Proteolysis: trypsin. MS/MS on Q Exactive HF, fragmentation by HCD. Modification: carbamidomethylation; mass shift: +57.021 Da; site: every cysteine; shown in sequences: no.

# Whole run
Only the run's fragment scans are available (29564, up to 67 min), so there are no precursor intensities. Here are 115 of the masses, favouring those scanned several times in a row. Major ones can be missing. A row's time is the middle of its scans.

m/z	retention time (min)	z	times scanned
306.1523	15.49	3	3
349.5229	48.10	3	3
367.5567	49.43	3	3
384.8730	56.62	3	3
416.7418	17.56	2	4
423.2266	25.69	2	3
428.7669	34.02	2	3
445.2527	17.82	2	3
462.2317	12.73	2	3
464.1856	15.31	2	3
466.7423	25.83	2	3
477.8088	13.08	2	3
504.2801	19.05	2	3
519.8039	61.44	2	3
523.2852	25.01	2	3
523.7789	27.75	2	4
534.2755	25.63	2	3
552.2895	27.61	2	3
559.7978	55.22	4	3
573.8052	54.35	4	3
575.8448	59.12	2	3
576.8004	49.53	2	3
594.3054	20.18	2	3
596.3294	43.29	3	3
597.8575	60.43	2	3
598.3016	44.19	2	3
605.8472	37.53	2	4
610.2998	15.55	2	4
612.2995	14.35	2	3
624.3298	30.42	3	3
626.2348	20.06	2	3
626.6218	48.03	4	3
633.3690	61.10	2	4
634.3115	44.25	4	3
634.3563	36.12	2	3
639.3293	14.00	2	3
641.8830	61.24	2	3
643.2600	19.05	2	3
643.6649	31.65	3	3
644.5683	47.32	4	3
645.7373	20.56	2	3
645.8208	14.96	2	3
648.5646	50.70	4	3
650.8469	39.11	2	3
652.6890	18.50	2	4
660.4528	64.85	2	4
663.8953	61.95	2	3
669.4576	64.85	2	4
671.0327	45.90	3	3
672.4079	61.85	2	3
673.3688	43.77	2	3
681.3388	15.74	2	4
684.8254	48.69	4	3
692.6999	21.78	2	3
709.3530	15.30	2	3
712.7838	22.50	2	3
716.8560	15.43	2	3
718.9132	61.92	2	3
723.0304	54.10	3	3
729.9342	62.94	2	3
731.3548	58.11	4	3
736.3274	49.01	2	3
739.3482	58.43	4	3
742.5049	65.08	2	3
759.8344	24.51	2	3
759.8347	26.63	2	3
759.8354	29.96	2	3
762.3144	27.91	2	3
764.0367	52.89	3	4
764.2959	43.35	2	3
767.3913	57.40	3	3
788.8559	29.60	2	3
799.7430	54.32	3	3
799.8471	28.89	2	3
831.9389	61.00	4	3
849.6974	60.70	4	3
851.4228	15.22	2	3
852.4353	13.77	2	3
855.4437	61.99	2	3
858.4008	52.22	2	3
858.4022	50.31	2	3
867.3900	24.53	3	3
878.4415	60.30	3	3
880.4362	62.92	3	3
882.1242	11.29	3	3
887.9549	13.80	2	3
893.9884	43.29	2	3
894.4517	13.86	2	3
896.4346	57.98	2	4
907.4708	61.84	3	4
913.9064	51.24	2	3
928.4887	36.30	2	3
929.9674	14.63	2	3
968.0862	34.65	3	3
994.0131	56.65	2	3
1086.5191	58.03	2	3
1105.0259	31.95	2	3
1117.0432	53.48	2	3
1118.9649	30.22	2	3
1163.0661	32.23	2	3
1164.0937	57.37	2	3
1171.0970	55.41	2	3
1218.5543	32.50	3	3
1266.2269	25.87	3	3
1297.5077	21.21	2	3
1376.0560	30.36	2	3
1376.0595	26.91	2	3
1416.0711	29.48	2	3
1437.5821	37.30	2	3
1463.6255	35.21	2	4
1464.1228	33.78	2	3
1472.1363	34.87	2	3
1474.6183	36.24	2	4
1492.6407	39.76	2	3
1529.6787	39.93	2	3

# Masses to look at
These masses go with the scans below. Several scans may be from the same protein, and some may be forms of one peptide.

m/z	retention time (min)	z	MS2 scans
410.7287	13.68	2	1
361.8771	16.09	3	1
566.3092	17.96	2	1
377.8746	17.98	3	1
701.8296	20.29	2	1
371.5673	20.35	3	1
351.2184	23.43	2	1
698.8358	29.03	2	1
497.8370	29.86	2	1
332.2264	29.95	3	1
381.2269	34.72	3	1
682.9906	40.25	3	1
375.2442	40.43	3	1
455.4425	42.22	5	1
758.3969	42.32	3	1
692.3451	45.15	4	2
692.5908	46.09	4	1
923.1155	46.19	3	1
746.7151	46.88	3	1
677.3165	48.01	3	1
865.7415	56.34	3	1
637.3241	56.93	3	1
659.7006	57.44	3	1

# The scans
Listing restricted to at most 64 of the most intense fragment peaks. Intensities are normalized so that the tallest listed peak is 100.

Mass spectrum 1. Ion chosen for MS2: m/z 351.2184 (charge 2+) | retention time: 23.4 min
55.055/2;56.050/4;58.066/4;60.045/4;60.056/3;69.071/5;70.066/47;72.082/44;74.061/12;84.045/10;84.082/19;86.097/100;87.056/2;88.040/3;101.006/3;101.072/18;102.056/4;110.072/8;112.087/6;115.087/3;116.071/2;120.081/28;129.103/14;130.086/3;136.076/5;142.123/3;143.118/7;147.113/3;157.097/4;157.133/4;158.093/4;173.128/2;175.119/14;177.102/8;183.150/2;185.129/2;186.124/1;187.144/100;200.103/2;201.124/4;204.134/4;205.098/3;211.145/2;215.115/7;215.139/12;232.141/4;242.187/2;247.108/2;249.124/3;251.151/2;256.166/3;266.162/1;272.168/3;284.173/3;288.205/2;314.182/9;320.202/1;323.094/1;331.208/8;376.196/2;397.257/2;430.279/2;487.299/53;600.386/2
Rank 1: TIGVVGR - 99%
Annotation:
| m/z | ion |
|---|---|
| 175.119 | y1+ |
| 232.141 | y2+ |
| 331.208 | y3+ |
| 430.279 | y4+ |
| 487.299 | y5+ |
| 600.386 | y6+ |
| 215.139 | b2+ |
| 158.093 | y1-NH3+ |
| 215.115 | y2-NH3+ |
| 314.182 | y3-NH3+ |
| 74.061 | a1+ |
| 187.144 | a2+ |
| 129.103 | GV-CO internal |
| 157.097 | GV internal |
| 256.166 | GVV internal |
| 72.082 | imm(V) |
| 86.097 | imm(L/I) |
| 112.087 | imm(R-NH3) |

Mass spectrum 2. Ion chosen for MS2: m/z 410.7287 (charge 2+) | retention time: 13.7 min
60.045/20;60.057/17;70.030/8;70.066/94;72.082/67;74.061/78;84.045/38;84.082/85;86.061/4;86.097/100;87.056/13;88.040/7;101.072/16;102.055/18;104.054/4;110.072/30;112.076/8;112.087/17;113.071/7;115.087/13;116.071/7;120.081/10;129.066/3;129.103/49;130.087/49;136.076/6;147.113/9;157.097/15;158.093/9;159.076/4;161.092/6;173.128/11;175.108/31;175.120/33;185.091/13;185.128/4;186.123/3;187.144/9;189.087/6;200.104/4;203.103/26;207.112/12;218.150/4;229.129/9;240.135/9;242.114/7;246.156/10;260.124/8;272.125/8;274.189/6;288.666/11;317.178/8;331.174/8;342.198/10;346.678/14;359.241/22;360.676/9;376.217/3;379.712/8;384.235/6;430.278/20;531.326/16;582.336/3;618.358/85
Rank 1: TTSTAIAR - 99%
Annotation:
| m/z | ion |
|---|---|
| 175.120 | y1+ |
| 246.156 | y2+ |
| 359.241 | y3+ |
| 430.278 | y4+ |
| 531.326 | y5+ |
| 618.358 | y6+ |
| 203.103 | b2+ |
| 158.093 | y1-NH3+ |
| 229.129 | y2-NH3+ |
| 185.091 | b2-H2O+ |
| 272.125 | b3-H2O+ |
| 74.061 | a1+ |
| 175.108 | a2+ |
| 242.114 | STA-H2O internal |
| 260.124 | STA internal |
| 60.045 | imm(S) |
| 86.097 | imm(L/I) |
| 112.087 | imm(R-NH3) |

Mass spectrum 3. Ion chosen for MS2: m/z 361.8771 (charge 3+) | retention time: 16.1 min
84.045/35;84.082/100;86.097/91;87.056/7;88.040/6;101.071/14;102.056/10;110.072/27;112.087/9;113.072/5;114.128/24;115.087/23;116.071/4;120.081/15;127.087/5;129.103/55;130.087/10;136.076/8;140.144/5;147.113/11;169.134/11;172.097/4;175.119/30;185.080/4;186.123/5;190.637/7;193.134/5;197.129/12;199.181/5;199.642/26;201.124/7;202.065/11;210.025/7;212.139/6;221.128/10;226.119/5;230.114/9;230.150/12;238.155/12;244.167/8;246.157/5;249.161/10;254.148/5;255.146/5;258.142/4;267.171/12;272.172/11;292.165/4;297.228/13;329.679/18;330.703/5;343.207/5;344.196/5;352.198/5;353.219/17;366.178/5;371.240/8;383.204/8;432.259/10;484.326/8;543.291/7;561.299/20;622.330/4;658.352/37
Rank 1: TKPVPERVTG - 90%
Annotation:
| m/z | ion |
|---|---|
| 432.259 | y4+ |
| 561.299 | y5+ |
| 658.352 | y6+ |
| 329.679 | y6++ |
| 230.150 | b2+ |
| 258.142 | y3-H2O+ |
| 543.291 | y5-H2O+ |
| 212.139 | b2-H2O+ |
| 84.045 | imm(E-H2O) |
| 84.082 | imm(K-NH3) |
| 102.056 | imm(E) |
| 112.087 | imm(R-NH3) |

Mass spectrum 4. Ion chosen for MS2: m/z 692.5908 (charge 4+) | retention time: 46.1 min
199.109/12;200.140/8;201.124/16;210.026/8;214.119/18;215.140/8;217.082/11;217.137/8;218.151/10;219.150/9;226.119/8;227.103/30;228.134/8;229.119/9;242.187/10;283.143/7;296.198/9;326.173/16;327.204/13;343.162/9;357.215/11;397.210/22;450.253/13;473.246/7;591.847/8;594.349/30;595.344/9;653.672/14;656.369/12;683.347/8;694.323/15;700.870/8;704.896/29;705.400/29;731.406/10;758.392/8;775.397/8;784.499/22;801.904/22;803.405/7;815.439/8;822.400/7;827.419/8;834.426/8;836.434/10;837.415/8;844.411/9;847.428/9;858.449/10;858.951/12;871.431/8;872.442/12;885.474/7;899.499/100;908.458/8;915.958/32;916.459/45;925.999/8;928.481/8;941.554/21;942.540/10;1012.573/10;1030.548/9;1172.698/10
Rank 1: YSDNGTSVSSVN[Deamidated]FPEVALPAHPGKHR - 45% / YSDN[Deamidated]GTSVSSVNFPEVALPAHPGKHR - 40%
Annotation (top candidate):
| m/z | ion |
|---|---|
| 594.349 | y5+ |
| 731.406 | y6+ |
| 899.499 | y8+ |
| 450.253 | y8++ |
| 1012.573 | y9+ |
| 591.847 | y11++ |
| 656.369 | y12++ |
| 704.896 | y13++ |
| 885.474 | y16++ |
| 326.173 | PEV internal |
| 397.210 | PEVA internal |
| 705.400 | y13++ 13C |

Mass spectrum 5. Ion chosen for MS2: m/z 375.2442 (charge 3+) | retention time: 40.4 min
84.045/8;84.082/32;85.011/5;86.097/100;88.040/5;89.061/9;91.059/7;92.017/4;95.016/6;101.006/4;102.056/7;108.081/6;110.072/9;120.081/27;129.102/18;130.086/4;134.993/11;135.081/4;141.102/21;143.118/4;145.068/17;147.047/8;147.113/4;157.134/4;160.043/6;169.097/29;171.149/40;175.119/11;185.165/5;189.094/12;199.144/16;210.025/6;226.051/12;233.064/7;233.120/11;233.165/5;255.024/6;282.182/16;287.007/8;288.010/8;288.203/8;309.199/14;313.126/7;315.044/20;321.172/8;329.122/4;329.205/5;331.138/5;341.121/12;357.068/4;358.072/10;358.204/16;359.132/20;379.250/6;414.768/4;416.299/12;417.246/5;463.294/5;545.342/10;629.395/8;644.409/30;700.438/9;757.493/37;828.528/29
Rank 1: VVPALVELRK - 99%
Annotation:
| m/z | ion |
|---|---|
| 147.113 | y1+ |
| 416.299 | y3+ |
| 545.342 | y4+ |
| 644.409 | y5+ |
| 757.493 | y6+ |
| 379.250 | y6++ |
| 828.528 | y7+ |
| 414.768 | y7++ |
| 463.294 | y8++ |
| 309.199 | y8+++ |
| 199.144 | b2+ |
| 129.102 | y1-H2O+ |
| 130.086 | y1-NH3+ |
| 171.149 | a2+ |
| 282.182 | PAL internal |
| 84.045 | imm(E-H2O) |
| 84.082 | imm(K-NH3) |
| 86.097 | imm(L/I) |
| 102.056 | imm(E) |

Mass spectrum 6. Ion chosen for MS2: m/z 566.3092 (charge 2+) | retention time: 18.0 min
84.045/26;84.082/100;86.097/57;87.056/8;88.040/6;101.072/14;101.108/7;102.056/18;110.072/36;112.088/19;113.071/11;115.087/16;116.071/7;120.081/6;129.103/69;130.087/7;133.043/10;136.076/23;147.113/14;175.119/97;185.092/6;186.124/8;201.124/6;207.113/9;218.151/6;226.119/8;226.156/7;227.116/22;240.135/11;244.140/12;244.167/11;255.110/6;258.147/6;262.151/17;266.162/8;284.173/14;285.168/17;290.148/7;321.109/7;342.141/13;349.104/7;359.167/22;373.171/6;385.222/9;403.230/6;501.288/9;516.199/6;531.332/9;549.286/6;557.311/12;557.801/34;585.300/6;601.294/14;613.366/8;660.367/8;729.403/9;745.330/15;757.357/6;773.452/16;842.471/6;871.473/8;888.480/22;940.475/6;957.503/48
Rank 1: SRDLEKLDR - 99%
Annotation:
| m/z | ion |
|---|---|
| 175.119 | y1+ |
| 290.148 | y2+ |
| 403.230 | y3+ |
| 531.332 | y4+ |
| 660.367 | y5+ |
| 773.452 | y6+ |
| 888.480 | y7+ |
| 244.140 | b2+ |
| 359.167 | b3+ |
| 601.294 | b5+ |
| 842.471 | b7+ |
| 957.503 | b8+ |
| 385.222 | y3-H2O+ |
| 227.116 | b2-NH3+ |
| 342.141 | b3-NH3+ |
| 940.475 | b8-NH3+ |
| 557.311 | precursor-H2O++ |
| 557.801 | precursor-NH3++ |
| 240.135 | EK-H2O internal |
| 258.147 | EK internal |
| 84.045 | imm(E-H2O) |
| 84.082 | imm(K-NH3) |
| 86.097 | imm(L/I) |
| 88.040 | imm(D) |
| 101.108 | imm(K) |
| 102.056 | imm(E) |
| 112.088 | imm(R-NH3) |

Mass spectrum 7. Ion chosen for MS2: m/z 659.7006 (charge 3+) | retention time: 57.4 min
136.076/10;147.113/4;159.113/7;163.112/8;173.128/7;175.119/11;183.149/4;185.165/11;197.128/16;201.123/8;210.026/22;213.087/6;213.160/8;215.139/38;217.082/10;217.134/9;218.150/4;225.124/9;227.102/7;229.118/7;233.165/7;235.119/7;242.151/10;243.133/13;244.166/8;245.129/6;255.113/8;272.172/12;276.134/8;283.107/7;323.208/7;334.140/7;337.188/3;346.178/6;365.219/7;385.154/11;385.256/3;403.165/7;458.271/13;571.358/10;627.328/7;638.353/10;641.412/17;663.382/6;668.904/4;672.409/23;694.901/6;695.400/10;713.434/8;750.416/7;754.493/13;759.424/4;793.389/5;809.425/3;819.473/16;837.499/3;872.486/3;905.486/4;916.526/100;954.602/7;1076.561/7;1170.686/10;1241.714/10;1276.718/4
Rank 1: ELAFQLGLEGKQVAQFAK - 90%
Annotation:
| m/z | ion |
|---|---|
| 147.113 | y1+ |
| 218.150 | y2+ |
| 365.219 | y3+ |
| 663.382 | y6+ |
| 638.353 | y12++ |
| 694.901 | y13++ |
| 243.133 | b2+ |
| 872.486 | b8+ |
| 201.123 | y2-NH3+ |
| 750.416 | y14-NH3++ |
| 225.124 | b2-H2O+ |
| 215.139 | a2+ |

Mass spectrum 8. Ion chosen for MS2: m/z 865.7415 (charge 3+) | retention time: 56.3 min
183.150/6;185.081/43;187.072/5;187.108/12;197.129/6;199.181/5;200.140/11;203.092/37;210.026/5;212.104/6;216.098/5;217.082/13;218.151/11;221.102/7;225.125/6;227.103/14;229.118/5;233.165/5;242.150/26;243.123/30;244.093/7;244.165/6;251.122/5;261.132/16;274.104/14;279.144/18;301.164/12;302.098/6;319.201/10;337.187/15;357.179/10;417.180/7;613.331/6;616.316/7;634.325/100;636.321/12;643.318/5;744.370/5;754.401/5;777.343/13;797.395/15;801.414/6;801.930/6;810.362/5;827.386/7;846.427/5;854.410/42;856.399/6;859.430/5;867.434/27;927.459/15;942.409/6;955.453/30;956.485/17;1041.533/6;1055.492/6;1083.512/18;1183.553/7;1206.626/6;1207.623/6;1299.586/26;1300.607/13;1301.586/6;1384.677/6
Rank 1: IQDGEYAKMFISEGATGYPSMTAK - 99%
Annotation:
| m/z | ion |
|---|---|
| 218.151 | y2+ |
| 319.201 | y3+ |
| 634.325 | y6+ |
| 797.395 | y7+ |
| 854.410 | y8+ |
| 955.453 | y9+ |
| 1083.512 | y11+ |
| 1299.586 | y13+ |
| 242.150 | b2+ |
| 357.179 | b3+ |
| 777.343 | b7+ |
| 1183.553 | b10+ |
| 200.140 | y2-H2O+ |
| 616.316 | y6-H2O+ |
| 225.125 | b2-NH3+ |
| 274.104 | SEG internal |
| 302.098 | DGE internal |
| 417.180 | PSMT internal |

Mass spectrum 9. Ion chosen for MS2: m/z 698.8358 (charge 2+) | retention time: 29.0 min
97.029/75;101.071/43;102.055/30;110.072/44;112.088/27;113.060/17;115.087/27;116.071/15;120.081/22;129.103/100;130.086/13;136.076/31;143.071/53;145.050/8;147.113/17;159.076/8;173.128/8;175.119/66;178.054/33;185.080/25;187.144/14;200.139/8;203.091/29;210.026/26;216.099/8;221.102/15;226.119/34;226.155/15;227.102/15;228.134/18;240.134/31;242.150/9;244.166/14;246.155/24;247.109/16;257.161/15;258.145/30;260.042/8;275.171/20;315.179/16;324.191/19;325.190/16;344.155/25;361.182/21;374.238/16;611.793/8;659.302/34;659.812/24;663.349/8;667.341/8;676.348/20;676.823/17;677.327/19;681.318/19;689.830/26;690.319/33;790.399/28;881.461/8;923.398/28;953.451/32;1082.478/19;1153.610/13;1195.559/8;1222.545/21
Rank 1: GTREYNMALGER - 99%
Annotation:
| m/z | ion |
|---|---|
| 175.119 | y1+ |
| 361.182 | y3+ |
| 676.348 | y6+ |
| 790.399 | y7+ |
| 953.451 | y8+ |
| 1082.478 | y9+ |
| 159.076 | b2+ |
| 315.179 | b3+ |
| 923.398 | b8+ |
| 1222.545 | b11+ |
| 344.155 | y3-NH3+ |
| 689.830 | precursor-H2O++ |
| 690.319 | precursor-NH3++ |
| 242.150 | ALG internal |
| 102.055 | imm(E) |
| 112.088 | imm(R-NH3) |
| 136.076 | imm(Y) |

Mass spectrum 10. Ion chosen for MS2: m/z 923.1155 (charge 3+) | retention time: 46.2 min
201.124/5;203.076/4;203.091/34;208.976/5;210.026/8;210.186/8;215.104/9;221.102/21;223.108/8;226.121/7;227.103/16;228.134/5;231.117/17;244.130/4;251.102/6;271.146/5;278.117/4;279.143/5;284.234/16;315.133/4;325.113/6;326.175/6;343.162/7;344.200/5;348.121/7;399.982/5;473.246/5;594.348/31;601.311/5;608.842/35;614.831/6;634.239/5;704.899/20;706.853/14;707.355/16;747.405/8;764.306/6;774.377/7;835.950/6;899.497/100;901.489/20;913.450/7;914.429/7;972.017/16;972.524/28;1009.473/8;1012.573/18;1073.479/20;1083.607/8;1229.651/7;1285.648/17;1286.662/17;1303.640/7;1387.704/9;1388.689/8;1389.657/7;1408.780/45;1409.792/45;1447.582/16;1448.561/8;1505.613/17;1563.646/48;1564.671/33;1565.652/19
Rank 1: YSDN[Deamidated]GTSVSSVNFPEVALPAHPGKHR - 75% / YSDNGTSVSSVN[Deamidated]FPEVALPAHPGKHR - 10%
Annotation (top candidate):
| m/z | ion |
|---|---|
| 594.348 | y5+ |
| 899.497 | y8+ |
| 1012.573 | y9+ |
| 1083.607 | y10+ |
| 1408.780 | y13+ |
| 704.899 | y13++ |
| 972.017 | y18++ |
| 251.102 | b2+ |
| 348.121 | b3-H2O+ |
| 223.108 | a2+ |
| 972.524 | y18++ 13C |
| 1409.792 | y13+ 13C |

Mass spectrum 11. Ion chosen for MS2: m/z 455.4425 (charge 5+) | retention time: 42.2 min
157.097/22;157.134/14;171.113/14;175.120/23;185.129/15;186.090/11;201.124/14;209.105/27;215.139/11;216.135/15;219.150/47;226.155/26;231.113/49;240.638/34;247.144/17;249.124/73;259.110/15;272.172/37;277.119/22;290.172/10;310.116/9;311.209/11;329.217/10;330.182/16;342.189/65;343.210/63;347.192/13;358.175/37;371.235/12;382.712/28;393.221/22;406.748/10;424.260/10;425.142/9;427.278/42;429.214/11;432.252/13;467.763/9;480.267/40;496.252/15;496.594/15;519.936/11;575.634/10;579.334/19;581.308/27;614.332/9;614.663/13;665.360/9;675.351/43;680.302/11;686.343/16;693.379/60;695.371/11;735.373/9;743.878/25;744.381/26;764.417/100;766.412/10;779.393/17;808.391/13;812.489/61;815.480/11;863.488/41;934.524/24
Rank 1: VEFVALAHNDDKAVANVHAPR - 98%
Annotation:
| m/z | ion |
|---|---|
| 175.120 | y1+ |
| 272.172 | y2+ |
| 343.210 | y3+ |
| 480.267 | y4+ |
| 240.638 | y4++ |
| 579.334 | y5+ |
| 290.172 | y5++ |
| 693.379 | y6+ |
| 347.192 | y6++ |
| 764.417 | y7+ |
| 382.712 | y7++ |
| 863.488 | y8+ |
| 432.252 | y8++ |
| 934.524 | y9+ |
| 467.763 | y9++ |
| 393.221 | y11+++ |
| 358.175 | b3-H2O+ |
| 201.124 | a2+ |

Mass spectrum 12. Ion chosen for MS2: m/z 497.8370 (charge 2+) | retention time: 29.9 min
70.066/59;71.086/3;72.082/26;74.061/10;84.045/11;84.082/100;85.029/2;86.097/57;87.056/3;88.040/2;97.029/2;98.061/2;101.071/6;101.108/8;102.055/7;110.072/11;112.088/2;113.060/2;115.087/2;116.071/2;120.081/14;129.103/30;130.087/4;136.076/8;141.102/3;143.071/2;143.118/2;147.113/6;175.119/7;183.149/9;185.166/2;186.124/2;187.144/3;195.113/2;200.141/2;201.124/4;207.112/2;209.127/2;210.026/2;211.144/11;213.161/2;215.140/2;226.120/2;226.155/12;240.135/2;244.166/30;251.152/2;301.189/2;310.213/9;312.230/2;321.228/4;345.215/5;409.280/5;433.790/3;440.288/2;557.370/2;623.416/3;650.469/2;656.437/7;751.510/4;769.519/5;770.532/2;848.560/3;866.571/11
Rank 1: KPLVVLTPK - 99%
Annotation:
| m/z | ion |
|---|---|
| 147.113 | y1+ |
| 244.166 | y2+ |
| 345.215 | y3+ |
| 557.370 | y5+ |
| 656.437 | y6+ |
| 769.519 | y7+ |
| 866.571 | y8+ |
| 433.790 | y8++ |
| 226.155 | b2+ |
| 751.510 | b7+ |
| 848.560 | b8+ |
| 129.103 | y1-H2O+ |
| 130.087 | y1-NH3+ |
| 440.288 | y4-H2O+ |
| 209.127 | b2-NH3+ |
| 321.228 | b3-H2O+ |
| 211.144 | b4-NH3++ |
| 101.108 | a1+ |
| 185.166 | LV-CO internal |
| 187.144 | LT-CO internal |
| 213.161 | LV internal |
| 215.140 | LT internal |
| 310.213 | PLV internal |
| 312.230 | LVV internal |
| 409.280 | PLVV internal |
| 623.416 | PLVVLT internal |
| 70.066 | imm(P) |
| 72.082 | imm(V) |
| 74.061 | imm(T) |
| 84.082 | imm(K-NH3) |
| 86.097 | imm(L/I) |

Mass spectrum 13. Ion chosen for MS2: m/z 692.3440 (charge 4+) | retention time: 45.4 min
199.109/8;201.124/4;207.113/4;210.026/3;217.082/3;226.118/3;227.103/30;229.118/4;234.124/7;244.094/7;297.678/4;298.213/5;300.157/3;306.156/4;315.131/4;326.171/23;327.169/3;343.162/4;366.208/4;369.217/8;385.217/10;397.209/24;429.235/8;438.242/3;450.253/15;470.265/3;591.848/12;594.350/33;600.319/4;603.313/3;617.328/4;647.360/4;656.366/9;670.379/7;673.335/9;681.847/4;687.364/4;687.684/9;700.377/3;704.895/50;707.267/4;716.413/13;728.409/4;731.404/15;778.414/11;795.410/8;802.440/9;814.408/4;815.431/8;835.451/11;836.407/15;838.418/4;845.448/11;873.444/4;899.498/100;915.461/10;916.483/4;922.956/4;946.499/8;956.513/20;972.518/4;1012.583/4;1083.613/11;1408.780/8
Rank 1: YSDNGTSVSSVNFPEVALPAHPGKHR - 90%
Annotation:
| m/z | ion |
|---|---|
| 594.350 | y5+ |
| 297.678 | y5++ |
| 731.404 | y6+ |
| 366.208 | y6++ |
| 802.440 | y7+ |
| 899.498 | y8+ |
| 450.253 | y8++ |
| 1012.583 | y9+ |
| 1083.613 | y10+ |
| 591.848 | y11++ |
| 656.366 | y12++ |
| 1408.780 | y13+ |
| 704.895 | y13++ |
| 470.265 | y13+++ |
| 835.451 | y15++ |
| 647.360 | y12-H2O++ |
| 707.267 | b7-H2O+ |
| 199.109 | PE-CO internal |
| 201.124 | EV-CO internal |
| 227.103 | PE internal |
| 229.118 | EV internal |
| 300.157 | EVA internal |
| 306.156 | PAH internal |
| 326.171 | PEV internal |
| 397.209 | PEVA internal |

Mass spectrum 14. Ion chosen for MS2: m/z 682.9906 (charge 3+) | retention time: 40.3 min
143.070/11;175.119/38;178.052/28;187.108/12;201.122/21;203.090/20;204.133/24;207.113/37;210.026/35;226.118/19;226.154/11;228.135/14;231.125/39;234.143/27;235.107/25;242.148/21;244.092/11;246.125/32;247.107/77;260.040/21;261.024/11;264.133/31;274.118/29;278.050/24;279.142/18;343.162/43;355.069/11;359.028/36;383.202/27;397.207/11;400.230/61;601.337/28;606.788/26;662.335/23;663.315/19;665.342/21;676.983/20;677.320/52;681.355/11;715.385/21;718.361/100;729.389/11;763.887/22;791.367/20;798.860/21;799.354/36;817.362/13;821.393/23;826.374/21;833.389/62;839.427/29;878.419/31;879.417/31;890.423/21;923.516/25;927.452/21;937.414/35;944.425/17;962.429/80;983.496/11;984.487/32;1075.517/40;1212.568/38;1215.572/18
Rank 1: QYNDSVKHIEDGFNPGAR - 99%
Annotation:
| m/z | ion |
|---|---|
| 175.119 | y1+ |
| 400.230 | y4+ |
| 718.361 | y7+ |
| 833.389 | y8+ |
| 962.429 | y9+ |
| 1075.517 | y10+ |
| 1212.568 | y11+ |
| 606.788 | y11++ |
| 763.887 | y14++ |
| 821.393 | y15++ |
| 878.419 | y16++ |
| 383.202 | y4-NH3+ |
| 944.425 | y9-H2O+ |
| 274.118 | b2-H2O+ |
| 264.133 | a2+ |
| 676.983 | precursor-H2O+++ |
| 677.320 | precursor-NH3+++ |
| 226.118 | PGA internal |

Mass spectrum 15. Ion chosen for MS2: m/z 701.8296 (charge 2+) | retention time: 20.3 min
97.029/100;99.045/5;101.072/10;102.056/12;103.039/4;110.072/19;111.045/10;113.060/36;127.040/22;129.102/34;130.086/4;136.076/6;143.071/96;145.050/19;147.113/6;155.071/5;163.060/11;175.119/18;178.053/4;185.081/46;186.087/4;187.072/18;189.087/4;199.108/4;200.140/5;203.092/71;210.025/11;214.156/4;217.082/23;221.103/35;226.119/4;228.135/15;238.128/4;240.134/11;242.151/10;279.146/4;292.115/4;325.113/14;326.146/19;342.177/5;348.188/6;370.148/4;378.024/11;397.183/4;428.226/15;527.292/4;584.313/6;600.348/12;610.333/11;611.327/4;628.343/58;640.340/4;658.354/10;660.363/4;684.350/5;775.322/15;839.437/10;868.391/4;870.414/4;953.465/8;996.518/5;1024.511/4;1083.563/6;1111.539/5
Rank 1: RVGDVTPGGNASSEG - 99%
Annotation:
| m/z | ion |
|---|---|
| 292.115 | y3+ |
| 775.322 | y9+ |
| 428.226 | b4+ |
| 527.292 | b5+ |
| 628.343 | b6+ |
| 839.437 | b9+ |
| 953.465 | b10+ |
| 1024.511 | b11+ |
| 1111.539 | b12+ |
| 187.072 | y2-H2O+ |
| 610.333 | b6-H2O+ |
| 600.348 | a6+ |
| 996.518 | a11+ |
| 102.056 | imm(E) |

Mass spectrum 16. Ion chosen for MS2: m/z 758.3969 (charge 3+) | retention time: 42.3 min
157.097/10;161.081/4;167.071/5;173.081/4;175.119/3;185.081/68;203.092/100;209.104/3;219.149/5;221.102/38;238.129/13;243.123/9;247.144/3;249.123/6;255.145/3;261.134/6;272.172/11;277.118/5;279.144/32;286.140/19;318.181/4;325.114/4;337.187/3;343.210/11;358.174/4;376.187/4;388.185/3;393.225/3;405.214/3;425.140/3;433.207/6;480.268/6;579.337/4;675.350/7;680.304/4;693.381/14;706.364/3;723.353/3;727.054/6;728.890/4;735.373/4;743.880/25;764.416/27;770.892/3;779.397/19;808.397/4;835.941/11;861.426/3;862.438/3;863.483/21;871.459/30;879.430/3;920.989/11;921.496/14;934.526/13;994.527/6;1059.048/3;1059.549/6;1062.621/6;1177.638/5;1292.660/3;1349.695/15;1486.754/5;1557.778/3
The same neutral mass as scan 11, in a different charge state and at about the same time. Shared peaks include that scan's y2+, y3+, y4+, y5+, y6+, y7+, y8+ and y9+.
Rank 1: VEFVALAHNDDKAVANVHAPR - 99%
Annotation:
| m/z | ion |
|---|---|
| 175.119 | y1+ |
| 272.172 | y2+ |
| 343.210 | y3+ |
| 480.268 | y4+ |
| 579.337 | y5+ |
| 693.381 | y6+ |
| 764.416 | y7+ |
| 863.483 | y8+ |
| 934.526 | y9+ |
| 1062.621 | y10+ |
| 1177.638 | y11+ |
| 1292.660 | y12+ |
| 376.187 | b3+ |
| 255.145 | y2-NH3+ |
| 358.174 | b3-H2O+ |

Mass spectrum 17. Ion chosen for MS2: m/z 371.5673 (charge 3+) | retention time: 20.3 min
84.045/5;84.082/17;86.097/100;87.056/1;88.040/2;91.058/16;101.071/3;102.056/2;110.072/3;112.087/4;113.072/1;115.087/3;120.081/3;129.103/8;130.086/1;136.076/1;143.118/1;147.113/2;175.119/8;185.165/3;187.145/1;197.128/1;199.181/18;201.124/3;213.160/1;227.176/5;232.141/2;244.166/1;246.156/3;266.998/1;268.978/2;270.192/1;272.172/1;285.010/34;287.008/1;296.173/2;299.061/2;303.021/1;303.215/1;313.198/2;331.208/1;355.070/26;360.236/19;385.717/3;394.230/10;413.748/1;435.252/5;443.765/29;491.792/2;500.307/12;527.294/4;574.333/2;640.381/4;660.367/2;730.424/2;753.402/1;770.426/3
Rank 1: LLVGRVDKGR - 99%
Annotation:
| m/z | ion |
|---|---|
| 175.119 | y1+ |
| 232.141 | y2+ |
| 360.236 | y3+ |
| 574.333 | y5+ |
| 394.230 | y7++ |
| 443.765 | y8++ |
| 500.307 | y9++ |
| 227.176 | b2+ |
| 770.426 | y7-NH3+ |
| 385.717 | y7-NH3++ |
| 435.252 | y8-NH3++ |
| 491.792 | y9-NH3++ |
| 199.181 | a2+ |
| 185.165 | LV-CO internal |
| 213.160 | LV internal |
| 313.198 | VGR internal |
| 84.082 | imm(K-NH3) |
| 86.097 | imm(L/I) |
| 88.040 | imm(D) |
| 112.087 | imm(R-NH3) |

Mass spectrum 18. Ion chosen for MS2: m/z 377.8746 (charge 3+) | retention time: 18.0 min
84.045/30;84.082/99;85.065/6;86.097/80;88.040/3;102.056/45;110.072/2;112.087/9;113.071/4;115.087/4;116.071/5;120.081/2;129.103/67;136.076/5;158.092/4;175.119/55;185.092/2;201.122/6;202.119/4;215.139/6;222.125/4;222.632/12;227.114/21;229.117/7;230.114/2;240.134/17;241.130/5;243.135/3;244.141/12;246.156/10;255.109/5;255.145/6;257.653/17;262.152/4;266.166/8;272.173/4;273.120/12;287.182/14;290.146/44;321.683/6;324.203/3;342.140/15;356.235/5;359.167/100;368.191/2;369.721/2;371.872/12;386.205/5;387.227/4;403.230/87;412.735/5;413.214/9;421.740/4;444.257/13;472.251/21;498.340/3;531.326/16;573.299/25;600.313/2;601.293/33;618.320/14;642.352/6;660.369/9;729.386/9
The same neutral mass as scan 6, in a different charge state and at about the same time. The peaks in common include that scan's b2+, b3+, b5+, y1+, y2+, y3+, y4+ and y5+.
Rank 1: SRDLEKLDR - 99%
Annotation:
| m/z | ion |
|---|---|
| 175.119 | y1+ |
| 290.146 | y2+ |
| 403.230 | y3+ |
| 202.119 | y3++ |
| 531.326 | y4+ |
| 266.166 | y4++ |
| 660.369 | y5+ |
| 387.227 | y6++ |
| 244.141 | b2+ |
| 359.167 | b3+ |
| 472.251 | b4+ |
| 601.293 | b5+ |
| 729.386 | b6+ |
| 421.740 | b7++ |
| 158.092 | y1-NH3+ |
| 273.120 | y2-NH3+ |
| 386.205 | y3-NH3+ |
| 257.653 | y4-NH3++ |
| 642.352 | y5-H2O+ |
| 321.683 | y5-H2O++ |
| 227.114 | b2-NH3+ |
| 342.140 | b3-NH3+ |
| 412.735 | b7-H2O++ |
| 444.257 | a4+ |
| 573.299 | a5+ |
| 371.872 | precursor-H2O+++ |
| 201.122 | DL-CO internal |
| 215.139 | LE-CO internal |
| 229.117 | DL internal |
| 243.135 | LE internal |
| 84.045 | imm(E-H2O) |
| 84.082 | imm(K-NH3) |
| 86.097 | imm(L/I) |
| 88.040 | imm(D) |
| 102.056 | imm(E) |
| 112.087 | imm(R-NH3) |

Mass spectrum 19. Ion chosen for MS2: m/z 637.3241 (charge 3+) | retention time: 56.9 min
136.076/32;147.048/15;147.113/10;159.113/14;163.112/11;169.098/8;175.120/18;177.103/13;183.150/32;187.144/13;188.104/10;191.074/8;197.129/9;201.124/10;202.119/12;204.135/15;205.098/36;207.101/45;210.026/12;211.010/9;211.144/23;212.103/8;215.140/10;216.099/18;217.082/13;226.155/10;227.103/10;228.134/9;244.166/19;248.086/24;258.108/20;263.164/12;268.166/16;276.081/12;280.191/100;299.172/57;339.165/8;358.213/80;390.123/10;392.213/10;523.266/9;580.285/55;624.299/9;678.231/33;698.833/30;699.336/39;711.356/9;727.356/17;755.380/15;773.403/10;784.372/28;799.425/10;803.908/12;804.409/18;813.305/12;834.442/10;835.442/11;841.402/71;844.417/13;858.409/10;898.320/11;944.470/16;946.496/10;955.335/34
Rank 1: unknown

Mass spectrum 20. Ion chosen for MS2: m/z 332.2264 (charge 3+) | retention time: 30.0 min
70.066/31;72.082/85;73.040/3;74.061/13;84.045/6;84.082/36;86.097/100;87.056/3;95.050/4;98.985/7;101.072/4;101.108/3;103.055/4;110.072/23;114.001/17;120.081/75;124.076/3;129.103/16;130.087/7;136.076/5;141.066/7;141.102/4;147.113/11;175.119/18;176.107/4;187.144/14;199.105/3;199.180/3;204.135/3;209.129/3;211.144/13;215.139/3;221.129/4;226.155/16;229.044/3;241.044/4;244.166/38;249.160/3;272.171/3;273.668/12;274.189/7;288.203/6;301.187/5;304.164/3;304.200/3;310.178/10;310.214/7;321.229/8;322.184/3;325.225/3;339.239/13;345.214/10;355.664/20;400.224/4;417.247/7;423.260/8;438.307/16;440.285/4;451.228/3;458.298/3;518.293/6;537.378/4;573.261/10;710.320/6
The same neutral mass as scan 12, at another charge and at about the same time. Recurring here: that scan's b2+, y1+, y2+ and y3+.
Rank 1: KPLVVLTPK - 99%
Annotation:
| m/z | ion |
|---|---|
| 147.113 | y1+ |
| 74.061 | y1++ |
| 244.166 | y2+ |
| 345.214 | y3+ |
| 458.298 | y4+ |
| 226.155 | b2+ |
| 339.239 | b3+ |
| 438.307 | b4+ |
| 537.378 | b5+ |
| 129.103 | y1-H2O+ |
| 130.087 | y1-NH3+ |
| 440.285 | y4-H2O+ |
| 209.129 | b2-NH3+ |
| 321.229 | b3-H2O+ |
| 211.144 | b4-NH3++ |
| 101.108 | a1+ |
| 187.144 | LT-CO internal |
| 215.139 | LT internal |
| 310.214 | PLV internal |
| 70.066 | imm(P) |
| 72.082 | imm(V) |
| 84.082 | imm(K-NH3) |
| 86.097 | imm(L/I) |

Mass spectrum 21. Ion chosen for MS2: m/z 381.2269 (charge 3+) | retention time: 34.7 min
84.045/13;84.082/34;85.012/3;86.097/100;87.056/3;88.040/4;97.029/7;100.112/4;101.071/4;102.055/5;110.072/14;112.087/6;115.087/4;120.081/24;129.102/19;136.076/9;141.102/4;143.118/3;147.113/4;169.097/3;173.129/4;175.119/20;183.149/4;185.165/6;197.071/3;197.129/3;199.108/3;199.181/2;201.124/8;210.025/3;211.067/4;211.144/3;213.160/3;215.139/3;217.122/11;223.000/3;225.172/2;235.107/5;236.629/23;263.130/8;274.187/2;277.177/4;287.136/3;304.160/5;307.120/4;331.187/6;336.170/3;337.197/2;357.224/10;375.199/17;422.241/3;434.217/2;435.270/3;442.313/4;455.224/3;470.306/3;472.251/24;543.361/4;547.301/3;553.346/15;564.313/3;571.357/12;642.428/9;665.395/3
Rank 1: RLSITVPAER - 99%
Annotation:
| m/z | ion |
|---|---|
| 175.119 | y1+ |
| 304.160 | y2+ |
| 375.199 | y3+ |
| 472.251 | y4+ |
| 236.629 | y4++ |
| 357.224 | b3+ |
| 470.306 | b4+ |
| 571.357 | b5+ |
| 287.136 | y2-NH3+ |
| 455.224 | y4-NH3+ |
| 553.346 | b5-H2O+ |
| 277.177 | b5-H2O++ |
| 442.313 | a4+ |
| 543.361 | a5+ |
| 141.102 | PA-CO internal |
| 169.097 | PA internal |
| 173.129 | LS-CO internal |
| 197.129 | VP internal |
| 201.124 | LS internal |
| 215.139 | IT internal |
| 84.045 | imm(E-H2O) |
| 86.097 | imm(L/I) |
| 102.055 | imm(E) |
| 112.087 | imm(R-NH3) |

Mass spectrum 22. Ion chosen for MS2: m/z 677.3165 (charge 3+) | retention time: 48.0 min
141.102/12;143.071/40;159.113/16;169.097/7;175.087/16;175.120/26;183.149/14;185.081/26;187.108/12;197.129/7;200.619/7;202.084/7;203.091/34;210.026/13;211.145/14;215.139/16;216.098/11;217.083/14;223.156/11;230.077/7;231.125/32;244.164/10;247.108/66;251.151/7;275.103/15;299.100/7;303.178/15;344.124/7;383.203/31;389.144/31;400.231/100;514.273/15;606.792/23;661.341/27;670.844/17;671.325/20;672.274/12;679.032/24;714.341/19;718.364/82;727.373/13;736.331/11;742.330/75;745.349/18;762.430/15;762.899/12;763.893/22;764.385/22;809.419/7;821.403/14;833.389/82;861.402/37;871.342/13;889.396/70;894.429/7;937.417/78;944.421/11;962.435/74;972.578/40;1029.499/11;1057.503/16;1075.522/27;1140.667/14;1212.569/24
Against scan 14, this peptide measures about 17.02 Da lighter. Recurring here: that scan's y7+, y8+, y9+, y10+, y11+, y11++, y14++ and y15++.
Rank 1: [Gln->pyro-Glu]-QYNDSVKHIEDGFNPGAR - 99%
Annotation:
| m/z | ion |
|---|---|
| 175.120 | y1+ |
| 303.178 | y3+ |
| 400.231 | y4+ |
| 200.619 | y4++ |
| 514.273 | y5+ |
| 661.341 | y6+ |
| 718.364 | y7+ |
| 833.389 | y8+ |
| 962.435 | y9+ |
| 1075.522 | y10+ |
| 1212.569 | y11+ |
| 606.792 | y11++ |
| 670.844 | y12++ |
| 763.893 | y14++ |
| 821.403 | y15++ |
| 275.103 | b2+ |
| 389.144 | b3+ |
| 383.203 | y4-NH3+ |
| 944.421 | y9-H2O+ |
| 1057.503 | y10-H2O+ |
| 937.417 | b8-H2O+ |
| 247.108 | a2+ |
| 159.113 | SV-CO internal |
| 169.097 | SV-H2O internal |
| 187.108 | SV internal |
| 202.084 | ND-CO internal |
| 223.156 | HI-CO internal |
| 230.077 | ND internal |
| 251.151 | HI internal |

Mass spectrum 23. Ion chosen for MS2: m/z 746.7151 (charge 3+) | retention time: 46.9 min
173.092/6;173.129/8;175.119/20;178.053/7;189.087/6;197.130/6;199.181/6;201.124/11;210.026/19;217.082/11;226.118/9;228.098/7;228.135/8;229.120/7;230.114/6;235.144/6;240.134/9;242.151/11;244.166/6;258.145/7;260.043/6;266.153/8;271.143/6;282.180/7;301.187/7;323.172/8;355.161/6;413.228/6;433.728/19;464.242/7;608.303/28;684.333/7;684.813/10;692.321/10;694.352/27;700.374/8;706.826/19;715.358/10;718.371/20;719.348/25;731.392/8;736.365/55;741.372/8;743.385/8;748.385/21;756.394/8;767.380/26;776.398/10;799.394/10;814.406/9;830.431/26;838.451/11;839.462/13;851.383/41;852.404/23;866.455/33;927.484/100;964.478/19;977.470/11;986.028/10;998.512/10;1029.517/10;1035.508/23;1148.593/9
Rank 1: TDIQNKNYIIALDQGTTSSR - 99%
Annotation:
| m/z | ion |
|---|---|
| 175.119 | y1+ |
| 608.303 | y6+ |
| 736.365 | y7+ |
| 851.383 | y8+ |
| 964.478 | y9+ |
| 1035.508 | y10+ |
| 1148.593 | y11+ |
| 217.082 | b2+ |
| 814.406 | b7+ |
| 977.470 | b8+ |
| 743.385 | b13-NH3++ |
| 189.087 | a2+ |

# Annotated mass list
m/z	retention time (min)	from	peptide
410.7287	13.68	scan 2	TTSTAIAR
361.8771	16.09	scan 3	TKPVPERVTG
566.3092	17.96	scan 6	SRDLEKLDR
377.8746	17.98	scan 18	SRDLEKLDR
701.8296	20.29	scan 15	RVGDVTPGGNASSEG
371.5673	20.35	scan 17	LLVGRVDKGR
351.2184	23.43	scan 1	TIGVVGR
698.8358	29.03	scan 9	GTREYNMALGER
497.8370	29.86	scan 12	KPLVVLTPK
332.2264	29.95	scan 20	KPLVVLTPK
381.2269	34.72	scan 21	RLSITVPAER
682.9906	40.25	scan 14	QYNDSVKHIEDGFNPGAR
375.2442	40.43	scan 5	VVPALVELRK
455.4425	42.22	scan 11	VEFVALAHNDDKAVANVHAPR
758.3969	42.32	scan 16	VEFVALAHNDDKAVANVHAPR
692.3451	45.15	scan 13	YSDNGTSVSSVNFPEVALPAHPGKHR
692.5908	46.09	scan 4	YSDNGTSVSSVN[Deamidated]FPEVALPAHPGKHR (uncertain)
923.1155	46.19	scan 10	YSDN[Deamidated]GTSVSSVNFPEVALPAHPGKHR (uncertain)
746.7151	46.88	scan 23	TDIQNKNYIIALDQGTTSSR
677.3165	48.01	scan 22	[Gln->pyro-Glu]-QYNDSVKHIEDGFNPGAR
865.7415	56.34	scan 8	IQDGEYAKMFISEGATGYPSMTAK
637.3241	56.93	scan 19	unassigned
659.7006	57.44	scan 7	ELAFQLGLEGKQVAQFAK